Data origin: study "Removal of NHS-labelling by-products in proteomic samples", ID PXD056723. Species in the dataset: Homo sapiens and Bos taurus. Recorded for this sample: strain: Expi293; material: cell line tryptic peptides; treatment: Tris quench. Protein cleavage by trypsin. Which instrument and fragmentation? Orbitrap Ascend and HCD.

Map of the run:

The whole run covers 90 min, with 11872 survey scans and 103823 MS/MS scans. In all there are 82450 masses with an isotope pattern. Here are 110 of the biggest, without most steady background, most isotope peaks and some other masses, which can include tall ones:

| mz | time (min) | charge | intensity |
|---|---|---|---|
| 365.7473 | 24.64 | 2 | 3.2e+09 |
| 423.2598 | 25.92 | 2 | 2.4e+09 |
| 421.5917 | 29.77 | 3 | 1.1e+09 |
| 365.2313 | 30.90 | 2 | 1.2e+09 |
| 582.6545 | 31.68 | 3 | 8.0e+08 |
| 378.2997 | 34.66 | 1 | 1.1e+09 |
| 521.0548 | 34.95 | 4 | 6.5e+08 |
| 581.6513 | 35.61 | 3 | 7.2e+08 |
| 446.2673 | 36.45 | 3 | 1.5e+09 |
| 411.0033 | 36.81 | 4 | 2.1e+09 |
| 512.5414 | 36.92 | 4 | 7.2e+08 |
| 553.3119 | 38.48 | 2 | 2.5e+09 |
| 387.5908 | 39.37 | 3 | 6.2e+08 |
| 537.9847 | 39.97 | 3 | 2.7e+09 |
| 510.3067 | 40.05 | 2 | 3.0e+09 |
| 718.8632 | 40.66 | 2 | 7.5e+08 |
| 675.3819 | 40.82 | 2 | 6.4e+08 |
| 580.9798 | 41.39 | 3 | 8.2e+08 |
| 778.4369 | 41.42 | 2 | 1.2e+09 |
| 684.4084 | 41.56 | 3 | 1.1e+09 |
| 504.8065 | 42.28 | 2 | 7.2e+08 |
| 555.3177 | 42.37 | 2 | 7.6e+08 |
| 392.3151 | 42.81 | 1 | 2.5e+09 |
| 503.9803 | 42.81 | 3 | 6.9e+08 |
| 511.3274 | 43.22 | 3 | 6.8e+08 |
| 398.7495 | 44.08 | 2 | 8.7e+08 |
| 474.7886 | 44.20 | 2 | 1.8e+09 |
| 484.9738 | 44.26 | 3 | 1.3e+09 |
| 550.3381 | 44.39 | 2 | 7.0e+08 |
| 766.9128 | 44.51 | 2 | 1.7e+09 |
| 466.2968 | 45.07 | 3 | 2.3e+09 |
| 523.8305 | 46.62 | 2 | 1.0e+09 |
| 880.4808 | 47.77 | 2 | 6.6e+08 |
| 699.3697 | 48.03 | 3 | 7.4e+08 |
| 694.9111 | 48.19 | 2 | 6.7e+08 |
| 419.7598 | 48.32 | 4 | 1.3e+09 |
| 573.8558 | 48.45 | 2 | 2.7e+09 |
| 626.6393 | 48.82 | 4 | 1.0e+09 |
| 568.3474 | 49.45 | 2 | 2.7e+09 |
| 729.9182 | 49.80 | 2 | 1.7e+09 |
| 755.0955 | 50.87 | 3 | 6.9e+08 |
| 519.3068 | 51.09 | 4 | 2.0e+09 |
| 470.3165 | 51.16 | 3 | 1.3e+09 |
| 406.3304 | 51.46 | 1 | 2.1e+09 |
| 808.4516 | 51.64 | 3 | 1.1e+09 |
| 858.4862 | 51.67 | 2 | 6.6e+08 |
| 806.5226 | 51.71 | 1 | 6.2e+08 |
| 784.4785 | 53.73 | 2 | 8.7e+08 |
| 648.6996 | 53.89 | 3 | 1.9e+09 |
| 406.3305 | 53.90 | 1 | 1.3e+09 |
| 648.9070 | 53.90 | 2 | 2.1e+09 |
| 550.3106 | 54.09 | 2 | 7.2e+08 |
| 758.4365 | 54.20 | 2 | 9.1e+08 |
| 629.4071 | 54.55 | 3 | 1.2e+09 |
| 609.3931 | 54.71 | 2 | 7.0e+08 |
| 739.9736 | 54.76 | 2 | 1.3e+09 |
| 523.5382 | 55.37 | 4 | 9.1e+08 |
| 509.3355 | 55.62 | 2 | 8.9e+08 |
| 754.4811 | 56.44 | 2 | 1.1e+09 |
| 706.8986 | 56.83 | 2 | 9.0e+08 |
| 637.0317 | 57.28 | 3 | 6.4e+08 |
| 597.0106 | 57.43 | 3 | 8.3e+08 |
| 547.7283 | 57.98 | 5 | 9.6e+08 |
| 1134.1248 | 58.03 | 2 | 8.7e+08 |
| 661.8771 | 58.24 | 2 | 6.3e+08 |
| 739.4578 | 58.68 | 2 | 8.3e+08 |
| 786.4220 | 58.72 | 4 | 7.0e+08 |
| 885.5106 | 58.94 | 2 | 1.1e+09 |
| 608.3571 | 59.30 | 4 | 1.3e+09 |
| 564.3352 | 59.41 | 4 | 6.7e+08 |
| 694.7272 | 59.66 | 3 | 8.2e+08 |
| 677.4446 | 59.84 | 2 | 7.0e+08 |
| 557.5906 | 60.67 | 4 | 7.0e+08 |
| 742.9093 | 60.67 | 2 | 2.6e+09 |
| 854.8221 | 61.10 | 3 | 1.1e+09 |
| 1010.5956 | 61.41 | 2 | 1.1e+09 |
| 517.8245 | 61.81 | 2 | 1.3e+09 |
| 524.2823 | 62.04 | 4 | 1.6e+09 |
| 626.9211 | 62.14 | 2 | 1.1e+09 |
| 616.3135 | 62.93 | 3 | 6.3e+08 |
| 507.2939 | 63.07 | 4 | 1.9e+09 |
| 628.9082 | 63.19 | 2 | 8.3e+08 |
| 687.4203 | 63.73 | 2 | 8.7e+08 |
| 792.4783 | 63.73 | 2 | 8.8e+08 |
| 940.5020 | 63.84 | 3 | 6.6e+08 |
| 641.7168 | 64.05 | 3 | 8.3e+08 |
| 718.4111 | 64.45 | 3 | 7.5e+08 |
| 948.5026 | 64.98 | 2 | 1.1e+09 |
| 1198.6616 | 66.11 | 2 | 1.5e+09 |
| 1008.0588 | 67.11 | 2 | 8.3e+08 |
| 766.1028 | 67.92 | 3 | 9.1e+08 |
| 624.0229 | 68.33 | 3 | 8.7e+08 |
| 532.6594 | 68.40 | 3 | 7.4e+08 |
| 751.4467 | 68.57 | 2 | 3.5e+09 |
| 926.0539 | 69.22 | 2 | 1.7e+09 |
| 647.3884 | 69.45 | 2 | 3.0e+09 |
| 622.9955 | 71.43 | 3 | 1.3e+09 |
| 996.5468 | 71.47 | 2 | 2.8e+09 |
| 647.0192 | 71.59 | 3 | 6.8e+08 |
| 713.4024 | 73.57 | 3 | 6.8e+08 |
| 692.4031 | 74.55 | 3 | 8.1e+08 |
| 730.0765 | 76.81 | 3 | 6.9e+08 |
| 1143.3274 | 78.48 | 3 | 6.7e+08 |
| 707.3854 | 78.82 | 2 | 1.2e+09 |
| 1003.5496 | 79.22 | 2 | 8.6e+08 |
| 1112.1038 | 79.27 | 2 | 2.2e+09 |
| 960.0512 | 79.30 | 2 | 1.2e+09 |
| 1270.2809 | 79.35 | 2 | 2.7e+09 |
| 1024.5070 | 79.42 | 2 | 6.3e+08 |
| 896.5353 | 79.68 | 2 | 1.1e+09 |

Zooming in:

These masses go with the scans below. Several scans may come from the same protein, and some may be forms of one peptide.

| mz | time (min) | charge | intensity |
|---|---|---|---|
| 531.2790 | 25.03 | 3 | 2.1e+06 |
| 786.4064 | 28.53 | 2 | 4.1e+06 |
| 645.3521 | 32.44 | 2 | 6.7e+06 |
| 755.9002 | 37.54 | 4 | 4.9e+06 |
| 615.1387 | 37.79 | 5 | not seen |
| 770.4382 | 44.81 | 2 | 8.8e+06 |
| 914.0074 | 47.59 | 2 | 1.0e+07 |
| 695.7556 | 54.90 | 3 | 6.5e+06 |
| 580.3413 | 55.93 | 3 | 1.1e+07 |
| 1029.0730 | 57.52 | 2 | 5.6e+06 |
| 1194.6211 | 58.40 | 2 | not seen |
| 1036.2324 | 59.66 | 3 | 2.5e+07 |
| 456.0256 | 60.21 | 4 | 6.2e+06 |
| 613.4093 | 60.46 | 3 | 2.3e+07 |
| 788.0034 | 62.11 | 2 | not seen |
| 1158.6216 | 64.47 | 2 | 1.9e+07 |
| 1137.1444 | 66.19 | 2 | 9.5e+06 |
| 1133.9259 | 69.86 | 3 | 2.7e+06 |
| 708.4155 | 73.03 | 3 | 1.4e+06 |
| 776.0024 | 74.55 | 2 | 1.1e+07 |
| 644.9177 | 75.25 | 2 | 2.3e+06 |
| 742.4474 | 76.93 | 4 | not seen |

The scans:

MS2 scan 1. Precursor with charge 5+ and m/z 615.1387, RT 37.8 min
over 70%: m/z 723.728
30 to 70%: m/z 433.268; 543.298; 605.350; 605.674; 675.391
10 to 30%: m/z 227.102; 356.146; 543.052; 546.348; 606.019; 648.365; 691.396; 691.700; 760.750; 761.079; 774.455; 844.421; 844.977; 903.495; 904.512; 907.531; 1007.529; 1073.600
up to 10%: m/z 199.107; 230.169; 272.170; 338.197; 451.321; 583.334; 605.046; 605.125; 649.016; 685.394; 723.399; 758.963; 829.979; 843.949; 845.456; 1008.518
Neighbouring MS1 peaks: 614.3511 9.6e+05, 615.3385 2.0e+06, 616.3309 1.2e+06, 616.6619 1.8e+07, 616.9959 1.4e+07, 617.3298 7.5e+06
Candidate: (tmtpro)-QLEVEPEEPEAENK(tmtpro)HK(tmtpro)PR (very strong, 99%)
Explained peaks: int(EP-CO) (199.107), int(EP) (227.102), y2 (272.170), b1 (433.268), b2 (546.348), y10^3 (605.350), y11^3 (648.365), b3 (675.391), y12^3 (691.396), y13^3 (723.728), y7^2 (758.963), b4 (774.455), b5 (903.495), y10^2 (907.531)

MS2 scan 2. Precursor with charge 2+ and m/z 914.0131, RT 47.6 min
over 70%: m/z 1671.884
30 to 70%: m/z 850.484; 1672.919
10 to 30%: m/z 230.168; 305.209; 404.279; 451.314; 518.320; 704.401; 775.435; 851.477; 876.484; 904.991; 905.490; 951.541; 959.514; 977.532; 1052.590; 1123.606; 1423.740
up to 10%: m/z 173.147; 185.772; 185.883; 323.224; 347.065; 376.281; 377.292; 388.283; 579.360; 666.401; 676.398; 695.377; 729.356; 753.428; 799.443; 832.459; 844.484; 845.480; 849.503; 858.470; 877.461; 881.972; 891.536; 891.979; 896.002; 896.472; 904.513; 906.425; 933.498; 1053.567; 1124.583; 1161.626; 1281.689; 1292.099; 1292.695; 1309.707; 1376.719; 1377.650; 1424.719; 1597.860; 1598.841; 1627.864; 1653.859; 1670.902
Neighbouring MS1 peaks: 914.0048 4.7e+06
Candidate: (tmtpro)-VNWATTPSSQK(tmtpro) (very strong, 99%)
Explained peaks: a1 (376.281), b1 (404.279), y1 (451.314), b2 (518.320), y3 (666.401), a3 (676.398), b3 (704.401), y4 (753.428), b4 (775.435), y5 (850.484), b5-H2O (858.470), b5 (876.484), prec-H2O^2 (904.991), prec-NH3^2 (905.490), y6 (951.541), b6-H2O (959.514), b6 (977.532), y7 (1052.590), y8 (1123.606), b8 (1161.626), y9-NH3 (1292.695), y9 (1309.707), b10 (1376.719), y10 (1423.740)

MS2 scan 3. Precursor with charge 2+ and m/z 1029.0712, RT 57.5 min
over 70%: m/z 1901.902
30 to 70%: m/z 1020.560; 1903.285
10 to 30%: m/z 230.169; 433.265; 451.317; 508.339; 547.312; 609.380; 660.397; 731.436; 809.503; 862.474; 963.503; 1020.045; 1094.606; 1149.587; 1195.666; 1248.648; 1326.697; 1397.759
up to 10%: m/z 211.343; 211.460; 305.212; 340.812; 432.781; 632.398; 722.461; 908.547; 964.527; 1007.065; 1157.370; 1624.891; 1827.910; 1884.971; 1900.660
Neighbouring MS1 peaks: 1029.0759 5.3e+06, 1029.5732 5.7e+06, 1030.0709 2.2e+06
Candidate: (tmtpro)-QNLAMTGEVSLTGK(tmtpro) (very strong, 99%)
Explained peaks: cleaved tag (305.212), b1 (433.265), y1 (451.317), y2 (508.339), b2 (547.312), y3 (609.380), a3 (632.398), b3 (660.397), y4 (722.461), b4 (731.436), y5 (809.503), b5 (862.474), b7 (1020.560), b8 (1149.587), y9 (1195.666), b9 (1248.648), y11 (1397.759), y13 (1624.891)

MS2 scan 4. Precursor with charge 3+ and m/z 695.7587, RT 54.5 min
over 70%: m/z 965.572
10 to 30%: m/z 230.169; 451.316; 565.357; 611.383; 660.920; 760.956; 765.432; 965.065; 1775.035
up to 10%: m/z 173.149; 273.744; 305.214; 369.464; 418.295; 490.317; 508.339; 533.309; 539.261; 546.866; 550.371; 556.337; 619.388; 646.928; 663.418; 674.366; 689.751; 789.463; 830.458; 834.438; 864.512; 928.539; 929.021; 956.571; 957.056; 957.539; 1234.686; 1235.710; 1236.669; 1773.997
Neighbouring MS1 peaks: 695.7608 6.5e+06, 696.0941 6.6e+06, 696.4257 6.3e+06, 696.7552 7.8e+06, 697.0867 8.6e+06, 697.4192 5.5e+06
Candidate: (tmtpro)-LK(tmtpro)ELEVAEGGK(tmtpro) (very strong, 99%)
Explained peaks: cleaved tag (305.214), b1 (418.295), y1 (451.316), b3^2 (490.317), y2 (508.339), b4^2 (546.866), y3 (565.357), b5^2 (611.383), b6^2 (660.920), prec-H2O^3 (689.751), b8^2 (760.956), y5 (765.432), b9^2 (789.463), y6 (864.512)

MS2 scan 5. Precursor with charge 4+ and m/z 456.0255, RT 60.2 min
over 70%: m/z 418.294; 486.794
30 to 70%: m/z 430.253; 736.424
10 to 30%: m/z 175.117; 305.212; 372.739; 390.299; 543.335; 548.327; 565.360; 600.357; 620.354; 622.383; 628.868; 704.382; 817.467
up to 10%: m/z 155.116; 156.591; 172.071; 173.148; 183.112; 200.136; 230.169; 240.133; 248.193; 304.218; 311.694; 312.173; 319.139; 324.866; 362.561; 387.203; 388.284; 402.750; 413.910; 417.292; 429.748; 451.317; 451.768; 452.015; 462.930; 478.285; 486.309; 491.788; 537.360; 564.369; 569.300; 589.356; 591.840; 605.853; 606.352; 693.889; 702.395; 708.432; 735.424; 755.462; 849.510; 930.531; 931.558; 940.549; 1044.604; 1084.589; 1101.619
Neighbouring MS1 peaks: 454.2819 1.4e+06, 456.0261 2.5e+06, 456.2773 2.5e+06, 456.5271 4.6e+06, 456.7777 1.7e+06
Candidate: (tmtpro)-LFGNILDK(tmtpro)HR (very strong, 99%)
Explained peaks: y2^2 (156.591), int(GN) (172.071), y1 (175.117), cleaved tag (305.212), y2 (312.173), int(FGN) (319.139), y5^3 (324.866), y6^3 (362.561), y3^2 (372.739), a1 (390.299), b1 (418.294), y4^2 (430.253), prec-NH3^4 (451.768), prec-NH3^4 13C (452.015), y5-NH3^2 (478.285), y5^2 (486.794), a2 (537.360), y6^2 (543.335), int(DK(tmtpro)) (548.327), b2 (565.360), y7-NH3^2 (591.840), y7^2 (600.357), y8-NH3^2 (620.354), b3 (622.383), y8^2 (628.868), y9-NH3^2 (693.889), y9^2 (702.395), a4 (708.432), b4 (736.424), b8^2 (755.462), b5 (849.510)

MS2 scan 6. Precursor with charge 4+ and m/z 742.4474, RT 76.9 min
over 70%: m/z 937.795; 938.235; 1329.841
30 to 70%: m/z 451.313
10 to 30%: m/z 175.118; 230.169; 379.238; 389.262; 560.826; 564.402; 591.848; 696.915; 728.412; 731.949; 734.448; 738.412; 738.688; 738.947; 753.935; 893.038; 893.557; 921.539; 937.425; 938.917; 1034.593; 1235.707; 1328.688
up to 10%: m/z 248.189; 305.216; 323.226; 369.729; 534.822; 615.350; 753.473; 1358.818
Candidate: (tmtpro)-TK(tmtpro)TENPLILIDEVDK(tmtpro)IGR (strong, 90%)
Explained peaks: y1 (175.118), y4^2 (389.262), b4^2 (534.822), y7^2 (560.826), b5^2 (591.848), b7^2 (696.915), b8^2 (753.473), y13^2 (893.038), y8 (1235.707)

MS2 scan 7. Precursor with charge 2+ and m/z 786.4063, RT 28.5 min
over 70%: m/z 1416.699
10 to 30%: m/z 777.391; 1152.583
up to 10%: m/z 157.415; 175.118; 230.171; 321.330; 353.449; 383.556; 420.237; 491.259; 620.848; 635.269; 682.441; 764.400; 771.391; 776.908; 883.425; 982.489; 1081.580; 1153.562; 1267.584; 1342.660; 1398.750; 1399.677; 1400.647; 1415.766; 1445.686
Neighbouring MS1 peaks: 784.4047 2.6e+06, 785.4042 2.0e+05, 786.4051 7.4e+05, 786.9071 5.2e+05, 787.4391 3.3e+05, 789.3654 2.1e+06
Candidate: (tmtpro)-DTSSSTVVSTQR (strong, 90%)
Explained peaks: y1 (175.118), b1 (420.237), y4 (491.259), prec-H2O^2 (777.391), b6 (883.425), b7 (982.489), b8 (1081.580), y11 (1152.583)

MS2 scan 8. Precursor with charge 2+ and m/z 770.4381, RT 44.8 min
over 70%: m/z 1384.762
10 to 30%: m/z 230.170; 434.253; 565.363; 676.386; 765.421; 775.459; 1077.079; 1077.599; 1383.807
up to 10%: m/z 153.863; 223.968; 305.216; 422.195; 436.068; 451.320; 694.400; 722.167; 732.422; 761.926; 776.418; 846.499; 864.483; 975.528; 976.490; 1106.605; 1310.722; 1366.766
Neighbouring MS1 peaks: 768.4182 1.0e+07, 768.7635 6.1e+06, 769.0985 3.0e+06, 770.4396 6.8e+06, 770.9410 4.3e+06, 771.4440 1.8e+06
Candidate: (tmtpro)-ELEVAEGGK(tmtpro) (very strong, 99%)
Explained peaks: cleaved tag (305.216), b1 (434.253), y1 (451.320), y3 (565.363), b3 (676.386), y4 (694.400), prec-NH3^2 (761.926), b4 (775.459), b5 (846.499), b6 (975.528)

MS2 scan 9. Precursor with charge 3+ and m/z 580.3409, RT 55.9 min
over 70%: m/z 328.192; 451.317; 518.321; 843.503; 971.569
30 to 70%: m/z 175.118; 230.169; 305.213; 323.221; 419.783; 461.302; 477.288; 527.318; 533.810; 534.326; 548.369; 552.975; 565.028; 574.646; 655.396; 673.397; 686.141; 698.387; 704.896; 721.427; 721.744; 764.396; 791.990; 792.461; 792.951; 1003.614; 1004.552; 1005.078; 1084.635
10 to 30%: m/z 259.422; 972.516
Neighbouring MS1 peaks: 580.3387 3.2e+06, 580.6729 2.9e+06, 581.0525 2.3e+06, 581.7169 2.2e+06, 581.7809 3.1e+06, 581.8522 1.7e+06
Candidate: (tmtpro)-AAAHLQGLIQVASR (very strong, 99%)
Explained peaks: y1 (175.118), cleaved tag (305.213), b4^2 (328.192), b7^2 (477.288), b3 (518.321), b8^2 (533.810), b4 (655.396), y6 (673.397), y8 (843.503), y9 (971.569), y10 (1084.635)

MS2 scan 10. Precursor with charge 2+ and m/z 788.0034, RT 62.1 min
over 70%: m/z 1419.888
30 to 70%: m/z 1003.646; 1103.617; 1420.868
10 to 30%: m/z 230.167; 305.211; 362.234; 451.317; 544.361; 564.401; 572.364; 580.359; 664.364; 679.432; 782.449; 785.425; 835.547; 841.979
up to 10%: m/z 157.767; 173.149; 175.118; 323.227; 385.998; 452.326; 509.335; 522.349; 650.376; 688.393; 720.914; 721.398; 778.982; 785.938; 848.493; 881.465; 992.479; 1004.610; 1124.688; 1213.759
Candidate: (tmtpro)-GPLPAGTILK(tmtpro) (very strong, 99%)
Explained peaks: cleaved tag (305.211), b1 (362.234), y1 (451.317), y2 (564.401), b3 (572.364), y5 (835.547), y7 (1003.646), b9 (1124.688), y9 (1213.759)

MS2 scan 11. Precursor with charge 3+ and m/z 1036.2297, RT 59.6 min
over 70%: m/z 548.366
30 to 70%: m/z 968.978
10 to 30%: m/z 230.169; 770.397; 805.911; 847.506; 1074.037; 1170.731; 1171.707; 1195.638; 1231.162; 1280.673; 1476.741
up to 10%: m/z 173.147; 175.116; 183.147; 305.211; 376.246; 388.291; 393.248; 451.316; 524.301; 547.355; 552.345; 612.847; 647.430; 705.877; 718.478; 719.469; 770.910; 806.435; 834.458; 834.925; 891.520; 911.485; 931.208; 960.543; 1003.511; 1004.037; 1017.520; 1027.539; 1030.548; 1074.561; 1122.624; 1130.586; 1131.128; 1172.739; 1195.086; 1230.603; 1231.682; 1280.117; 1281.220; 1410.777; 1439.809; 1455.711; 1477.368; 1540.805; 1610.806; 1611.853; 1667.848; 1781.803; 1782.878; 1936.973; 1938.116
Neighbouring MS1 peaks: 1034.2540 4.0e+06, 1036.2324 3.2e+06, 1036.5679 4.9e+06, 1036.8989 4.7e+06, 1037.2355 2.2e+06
Candidate: (tmtpro)-ASEAK(tmtpro)EGEEAGPGDPLLEAVPK(tmtpro) (very strong, 99%)
Explained peaks: cleaved tag (305.211), b1 (376.246), y1 (451.316), int(PLLEA) (524.301), y2 (548.366), b6^2 (612.847), y3 (647.430), b8^2 (705.877), y4 (718.478), b9^2 (770.397), b10^2 (805.911), y5 (847.506), b13^2 (911.485), b14^2 (968.978), b15^2 (1017.520), prec-NH3^3 (1030.548), b16^2 (1074.037), b17^2 (1130.586), y8 (1170.731), b18^2 (1195.086), b19^2 (1230.603), b8 (1410.777), y11 (1439.809), b10 (1610.806), b11 (1667.848), b14 (1936.973)

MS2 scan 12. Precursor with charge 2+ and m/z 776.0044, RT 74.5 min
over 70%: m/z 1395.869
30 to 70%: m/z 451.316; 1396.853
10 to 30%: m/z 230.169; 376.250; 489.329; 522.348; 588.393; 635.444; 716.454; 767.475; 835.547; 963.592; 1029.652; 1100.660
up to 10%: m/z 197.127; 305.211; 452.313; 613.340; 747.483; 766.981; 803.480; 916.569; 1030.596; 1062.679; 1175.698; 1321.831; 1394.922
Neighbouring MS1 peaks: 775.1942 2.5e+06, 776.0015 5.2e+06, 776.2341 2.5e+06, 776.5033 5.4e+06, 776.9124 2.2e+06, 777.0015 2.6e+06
Candidate: (tmtpro)-ALVQSLLAK(tmtpro) (very strong, 99%)
Explained peaks: cleaved tag (305.211), b1 (376.250), y1 (451.316), b2 (489.329), y2 (522.348), b3 (588.393), y3 (635.444), b4 (716.454), prec-H2O^2 (766.981), prec-NH3^2 (767.475), b5 (803.480), y5 (835.547), b6 (916.569), y6 (963.592), b7 (1029.652), y7 (1062.679)

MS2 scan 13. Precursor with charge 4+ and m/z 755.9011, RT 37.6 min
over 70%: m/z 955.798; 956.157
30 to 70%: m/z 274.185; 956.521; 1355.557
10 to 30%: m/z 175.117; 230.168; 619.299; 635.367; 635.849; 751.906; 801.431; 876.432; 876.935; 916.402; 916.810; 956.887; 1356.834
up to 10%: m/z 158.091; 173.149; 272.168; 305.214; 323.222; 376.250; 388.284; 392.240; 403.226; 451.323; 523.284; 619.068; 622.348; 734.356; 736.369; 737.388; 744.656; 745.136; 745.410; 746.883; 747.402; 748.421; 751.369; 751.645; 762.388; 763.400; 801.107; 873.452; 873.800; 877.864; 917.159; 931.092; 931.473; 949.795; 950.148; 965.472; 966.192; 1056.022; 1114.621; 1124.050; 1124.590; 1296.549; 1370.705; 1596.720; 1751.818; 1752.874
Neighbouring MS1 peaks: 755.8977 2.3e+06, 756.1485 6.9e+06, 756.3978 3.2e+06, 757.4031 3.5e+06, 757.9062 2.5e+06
Candidate: (tmtpro)-SMVNTK(tmtpro)PEK(tmtpro)TEEDSEEVR (very strong, 99%)
Explained peaks: y1-NH3 (158.091), y1 (175.117), y2 (274.185), b1 (392.240), y3 (403.226), b2 (523.284), y5 (619.299), b3 (622.348), b6^2 (635.367), b8^2 (748.421), prec-NH3^4 (751.645), y14^3 (762.388), b13^3 (801.431), b15^3 (873.452), y12^2 (876.432), y12^2 13C (876.935), y12 (1751.818)

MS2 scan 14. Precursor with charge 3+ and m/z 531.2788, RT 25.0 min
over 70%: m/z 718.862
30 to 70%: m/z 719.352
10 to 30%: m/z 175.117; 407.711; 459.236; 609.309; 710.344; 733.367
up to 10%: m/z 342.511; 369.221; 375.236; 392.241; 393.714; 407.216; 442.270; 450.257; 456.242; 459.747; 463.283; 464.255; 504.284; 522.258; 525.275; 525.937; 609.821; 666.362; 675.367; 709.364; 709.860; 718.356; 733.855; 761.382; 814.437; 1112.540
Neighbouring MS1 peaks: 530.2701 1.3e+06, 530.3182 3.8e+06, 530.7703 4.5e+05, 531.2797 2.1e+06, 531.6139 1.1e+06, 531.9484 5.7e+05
Candidate: (tmtpro)-SAPDRQEEISR (very strong, 99%)
Explained peaks: y1 (175.117), y3 (375.236), b1 (392.241), y7^2 (459.236), b2 (463.283), y4 (504.284), prec-H2O^3 (525.275), b8^2 (609.309), b4 (675.367), b10^2 (709.364), b10^2 13C (709.860), y6 (761.382), b5-NH3 (814.437), y9-NH3 (1112.540)

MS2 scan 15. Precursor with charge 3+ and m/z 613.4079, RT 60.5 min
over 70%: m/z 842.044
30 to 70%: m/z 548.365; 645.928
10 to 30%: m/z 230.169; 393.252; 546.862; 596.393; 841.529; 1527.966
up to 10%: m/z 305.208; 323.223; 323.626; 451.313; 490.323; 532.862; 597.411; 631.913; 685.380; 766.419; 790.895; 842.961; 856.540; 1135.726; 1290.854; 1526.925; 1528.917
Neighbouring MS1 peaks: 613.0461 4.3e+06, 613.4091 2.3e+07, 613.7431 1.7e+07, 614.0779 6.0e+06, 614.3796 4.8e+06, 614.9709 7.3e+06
Candidate: (tmtpro)-LK(tmtpro)ELVVPK(tmtpro) (strong, 85%)
Explained peaks: y1 (451.313), b3^2 (490.323), b4^2 (546.862), y2 (548.365), b5^2 (596.393), b6^2 (645.928), b6 (1290.854)

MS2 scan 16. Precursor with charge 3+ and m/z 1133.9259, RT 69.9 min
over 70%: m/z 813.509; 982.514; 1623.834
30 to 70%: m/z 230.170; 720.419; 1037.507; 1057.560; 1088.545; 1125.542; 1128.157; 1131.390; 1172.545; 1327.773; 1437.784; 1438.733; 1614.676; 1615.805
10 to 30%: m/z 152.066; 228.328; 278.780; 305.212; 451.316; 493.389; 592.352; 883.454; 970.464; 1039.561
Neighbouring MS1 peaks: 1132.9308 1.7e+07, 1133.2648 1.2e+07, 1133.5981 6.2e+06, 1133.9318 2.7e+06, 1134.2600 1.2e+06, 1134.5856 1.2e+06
Candidate: unknown

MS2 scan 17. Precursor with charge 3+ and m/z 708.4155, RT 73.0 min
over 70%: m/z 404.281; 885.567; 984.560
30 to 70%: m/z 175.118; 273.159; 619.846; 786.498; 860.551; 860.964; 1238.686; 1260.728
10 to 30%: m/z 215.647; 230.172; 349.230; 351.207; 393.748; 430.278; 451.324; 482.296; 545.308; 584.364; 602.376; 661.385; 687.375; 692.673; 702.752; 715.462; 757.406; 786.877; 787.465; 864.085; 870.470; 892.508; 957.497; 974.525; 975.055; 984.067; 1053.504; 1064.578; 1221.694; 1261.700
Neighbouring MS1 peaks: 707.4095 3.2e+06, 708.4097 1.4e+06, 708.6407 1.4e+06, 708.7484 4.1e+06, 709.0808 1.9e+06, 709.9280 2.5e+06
Candidate: (tmtpro)-VPTLAVPAISLPDDVRR (very strong, 99%)
Explained peaks: y1 (175.118), y3^2 (215.647), y4^2 (273.159), b1 (404.281), y3 (430.278), int(PTLAV) (482.296), y4 (545.308), b3-H2O (584.364), b3 (602.376), y11^2 (619.846), prec-NH3^3 (702.752), b4 (715.462), y6 (757.406), b5 (786.498), y7 (870.470), b6 (885.567), y8 (957.497), b16^2 (975.055), y11 (1238.686)

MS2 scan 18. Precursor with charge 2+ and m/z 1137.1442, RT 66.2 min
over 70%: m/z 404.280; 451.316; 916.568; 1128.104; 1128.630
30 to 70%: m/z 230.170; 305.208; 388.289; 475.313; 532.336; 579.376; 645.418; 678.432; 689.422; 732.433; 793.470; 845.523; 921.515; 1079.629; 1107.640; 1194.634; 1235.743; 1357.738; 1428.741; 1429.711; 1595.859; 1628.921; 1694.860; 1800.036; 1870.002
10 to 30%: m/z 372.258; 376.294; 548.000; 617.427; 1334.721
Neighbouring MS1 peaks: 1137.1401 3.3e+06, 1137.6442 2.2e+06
Candidate: (tmtpro)-VAGISLAYSSVQDVQK(tmtpro) (very strong, 99%)
Explained peaks: a1 (376.294), b1 (404.280), y1 (451.316), b2 (475.313), b3 (532.336), y2 (579.376), a4 (617.427), b4 (645.418), y3 (678.432), y4 (793.470), b6 (845.523), b7 (916.568), y5 (921.515), b8 (1079.629), y7 (1107.640), prec-NH3^2 (1128.630), y8 (1194.634), y9 (1357.738), y10 (1428.741), b13 (1595.859), y15 (1870.002)

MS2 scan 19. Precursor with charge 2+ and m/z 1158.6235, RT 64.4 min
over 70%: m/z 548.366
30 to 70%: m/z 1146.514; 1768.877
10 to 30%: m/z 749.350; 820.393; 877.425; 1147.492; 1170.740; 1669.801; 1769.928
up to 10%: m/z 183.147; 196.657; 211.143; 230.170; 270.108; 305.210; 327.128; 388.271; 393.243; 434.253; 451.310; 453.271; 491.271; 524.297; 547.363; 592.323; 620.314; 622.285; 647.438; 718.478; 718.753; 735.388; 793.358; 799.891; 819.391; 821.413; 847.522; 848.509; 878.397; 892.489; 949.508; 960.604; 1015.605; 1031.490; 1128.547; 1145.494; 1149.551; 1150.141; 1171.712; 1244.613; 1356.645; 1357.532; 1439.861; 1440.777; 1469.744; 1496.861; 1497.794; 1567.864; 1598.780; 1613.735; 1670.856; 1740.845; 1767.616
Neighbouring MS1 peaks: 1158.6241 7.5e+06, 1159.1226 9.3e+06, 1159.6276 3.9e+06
Compared with scan 11, this peptide measures about 790.43 Da lighter. The peaks in common include scan 11's y1, y2, y3, y4, y5 and y8. Moved by the same mass: that scan's b11 to 877.425 (b6 here), b14 to 1146.514 (b9 here).
Candidate: (tmtpro)-EGEEAGPGDPLLEAVPK(tmtpro) (very strong, 99%)
Explained peaks: int(PL-CO) (183.147), int(PL) (211.143), int(PGD) (270.108), cleaved tag (305.210), int(GPGD) (327.128), b1 (434.253), y1 (451.310), int(PLLE) (453.271), b2 (491.271), y2 (548.366), a3 (592.323), b3 (620.314), y3 (647.438), y4 (718.478), b4 (749.350), b5 (820.393), y5 (847.522), b6 (877.425), y6 (960.604), b8 (1031.490), b9 (1146.514), prec-NH3^2 (1150.141), y8 (1170.740), b11 (1356.645), y11 (1439.861), b12 (1469.744), y12 (1496.861), y13 (1567.864), b13 (1598.780), b14 (1669.801), b15 (1768.877)

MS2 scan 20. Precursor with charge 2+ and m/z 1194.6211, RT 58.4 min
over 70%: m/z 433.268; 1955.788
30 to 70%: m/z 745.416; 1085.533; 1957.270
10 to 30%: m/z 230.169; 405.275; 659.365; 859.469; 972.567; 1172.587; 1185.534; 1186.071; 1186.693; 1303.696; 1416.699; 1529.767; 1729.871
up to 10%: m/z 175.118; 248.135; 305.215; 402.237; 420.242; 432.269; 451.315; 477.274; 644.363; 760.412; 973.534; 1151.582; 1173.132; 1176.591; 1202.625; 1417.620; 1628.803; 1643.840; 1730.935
Candidate: (tmtpro)-QPETVLTETPQDTIELNR (very strong, 99%)
Explained peaks: y1 (175.118), cleaved tag (305.215), y3 (402.237), a1 (405.275), b1 (433.268), y5 (644.363), b3 (659.365), y6 (745.416), b4 (760.412), b5 (859.469), b6 (972.567), y9 (1085.533), b9 (1303.696), y12 (1416.699), y13 (1529.767), b12 (1643.840), y15 (1729.871)

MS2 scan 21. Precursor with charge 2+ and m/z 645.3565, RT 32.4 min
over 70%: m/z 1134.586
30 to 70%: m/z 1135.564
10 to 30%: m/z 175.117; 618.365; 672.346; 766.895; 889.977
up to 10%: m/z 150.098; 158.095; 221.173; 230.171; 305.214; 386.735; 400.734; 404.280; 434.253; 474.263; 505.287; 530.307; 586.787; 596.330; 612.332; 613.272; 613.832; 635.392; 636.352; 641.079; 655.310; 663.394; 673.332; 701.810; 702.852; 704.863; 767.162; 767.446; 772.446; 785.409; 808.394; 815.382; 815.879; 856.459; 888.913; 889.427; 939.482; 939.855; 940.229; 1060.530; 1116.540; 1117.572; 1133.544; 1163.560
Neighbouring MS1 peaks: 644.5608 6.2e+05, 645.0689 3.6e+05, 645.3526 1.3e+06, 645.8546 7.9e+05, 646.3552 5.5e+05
Candidate: (tmtpro)-EALPGSGQAR (strong, 90%)
Explained peaks: y1 (175.117), cleaved tag (305.214), b1 (434.253), b2 (505.287), b3 (618.365), prec-H2O^2 (636.352), y7-NH3 (655.310), y7 (672.346), b5 (772.446), y8 (785.409), y9 (856.459)

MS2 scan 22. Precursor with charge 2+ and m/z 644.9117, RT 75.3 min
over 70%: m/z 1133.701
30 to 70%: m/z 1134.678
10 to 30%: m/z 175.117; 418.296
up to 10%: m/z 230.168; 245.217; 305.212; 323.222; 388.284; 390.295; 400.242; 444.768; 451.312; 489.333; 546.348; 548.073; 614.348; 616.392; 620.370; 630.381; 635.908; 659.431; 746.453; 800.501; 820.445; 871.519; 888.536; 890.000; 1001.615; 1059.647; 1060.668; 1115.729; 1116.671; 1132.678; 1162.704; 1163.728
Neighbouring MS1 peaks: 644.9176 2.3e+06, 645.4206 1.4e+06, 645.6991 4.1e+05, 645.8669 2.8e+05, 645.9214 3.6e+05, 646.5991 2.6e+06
Candidate: (tmtpro)-LAGLSAALLR (very strong, 99%)
Explained peaks: y1 (175.117), cleaved tag (305.212), a1 (390.295), b1 (418.296), b2 (489.333), b3 (546.348), y6 (630.381), prec-H2O^2 (635.908), b4 (659.431), b5 (746.453), y8 (800.501), y9 (871.519), b7 (888.536), b8 (1001.615)

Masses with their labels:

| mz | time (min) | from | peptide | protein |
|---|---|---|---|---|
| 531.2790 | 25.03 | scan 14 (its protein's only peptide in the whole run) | (tmtpro)-SAPDRQEEISR | AGO1 (or a close relative) (rests on one peptide) |
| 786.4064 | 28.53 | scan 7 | (tmtpro)-DTSSSTVVSTQR | TIA1 |
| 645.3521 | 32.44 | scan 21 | (tmtpro)-EALPGSGQAR | ABHD14B |
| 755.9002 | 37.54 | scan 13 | (tmtpro)-SMVNTK(tmtpro)PEK(tmtpro)TEEDSEEVR | CDC37 |
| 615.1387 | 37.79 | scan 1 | (tmtpro)-QLEVEPEEPEAENK(tmtpro)HK(tmtpro)PR | LONP1 |
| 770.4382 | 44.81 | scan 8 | (tmtpro)-ELEVAEGGK(tmtpro) | CDC37 |
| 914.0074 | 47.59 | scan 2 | (tmtpro)-VNWATTPSSQK(tmtpro) | TIA1 (or a close relative) |
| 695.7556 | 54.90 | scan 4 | (tmtpro)-LK(tmtpro)ELEVAEGGK(tmtpro) | CDC37 |
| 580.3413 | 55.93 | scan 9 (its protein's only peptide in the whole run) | (tmtpro)-AAAHLQGLIQVASR | ACBD6 (rests on one peptide) |
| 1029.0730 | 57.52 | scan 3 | (tmtpro)-QNLAMTGEVSLTGK(tmtpro) | LONP1 |
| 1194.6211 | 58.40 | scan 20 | (tmtpro)-QPETVLTETPQDTIELNR | CDC27 |
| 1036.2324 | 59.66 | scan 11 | (tmtpro)-ASEAK(tmtpro)EGEEAGPGDPLLEAVPK(tmtpro) | CDC37 |
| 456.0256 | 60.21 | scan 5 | (tmtpro)-LFGNILDK(tmtpro)HR | DNMT1 |
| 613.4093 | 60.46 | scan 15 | (tmtpro)-LK(tmtpro)ELVVPK(tmtpro) | LONP1 |
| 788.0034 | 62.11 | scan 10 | (tmtpro)-GPLPAGTILK(tmtpro) | HCFC1 |
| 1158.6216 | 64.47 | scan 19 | (tmtpro)-EGEEAGPGDPLLEAVPK(tmtpro) | CDC37 |
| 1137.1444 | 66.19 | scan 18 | (tmtpro)-VAGISLAYSSVQDVQK(tmtpro) | ADPRS |
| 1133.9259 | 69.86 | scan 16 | no label | - |
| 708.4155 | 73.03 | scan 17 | (tmtpro)-VPTLAVPAISLPDDVRR | DNMT1 |
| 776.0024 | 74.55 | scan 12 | (tmtpro)-ALVQSLLAK(tmtpro) | ADPRS |
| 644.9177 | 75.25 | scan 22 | (tmtpro)-LAGLSAALLR | ALDH5A1 |
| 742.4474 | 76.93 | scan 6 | (tmtpro)-TK(tmtpro)TENPLILIDEVDK(tmtpro)IGR | LONP1 |

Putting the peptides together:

- Scans 1, 3, 6 and 15: 4 peptides of Lon protease homolog, mitochondrial (LONP1, P36776). These scans cover residues 219-236, 425-432, 580-597 and 875-888 of its 959 residues.
- Scans 2 and 7: 2 peptides of Cytotoxic granule associated RNA binding protein TIA1 (TIA1, P31483). These scans cover residues 78-88 and 90-101 of its 386 residues. 1 of the peptides could also come from a close relative.
- Scans 4, 8, 11, 13 and 19: 5 peptides of Hsp90 co-chaperone Cdc37 (CDC37, Q16543). These scans cover residues 68-78, 127-144 and 348-369 of its 378 residues.
- Scans 5 and 17: 2 peptides of DNA (cytosine-5)-methyltransferase 1 (DNMT1, P26358). These scans cover residues 10-26 and 1565-1574 of its 1616 residues.
- Scans 12 and 18: 2 peptides of ADP-ribosylhydrolase ARH3 (ADPRS, Q9NX46). These scans cover residues 84-92 and 157-172 of its 363 residues.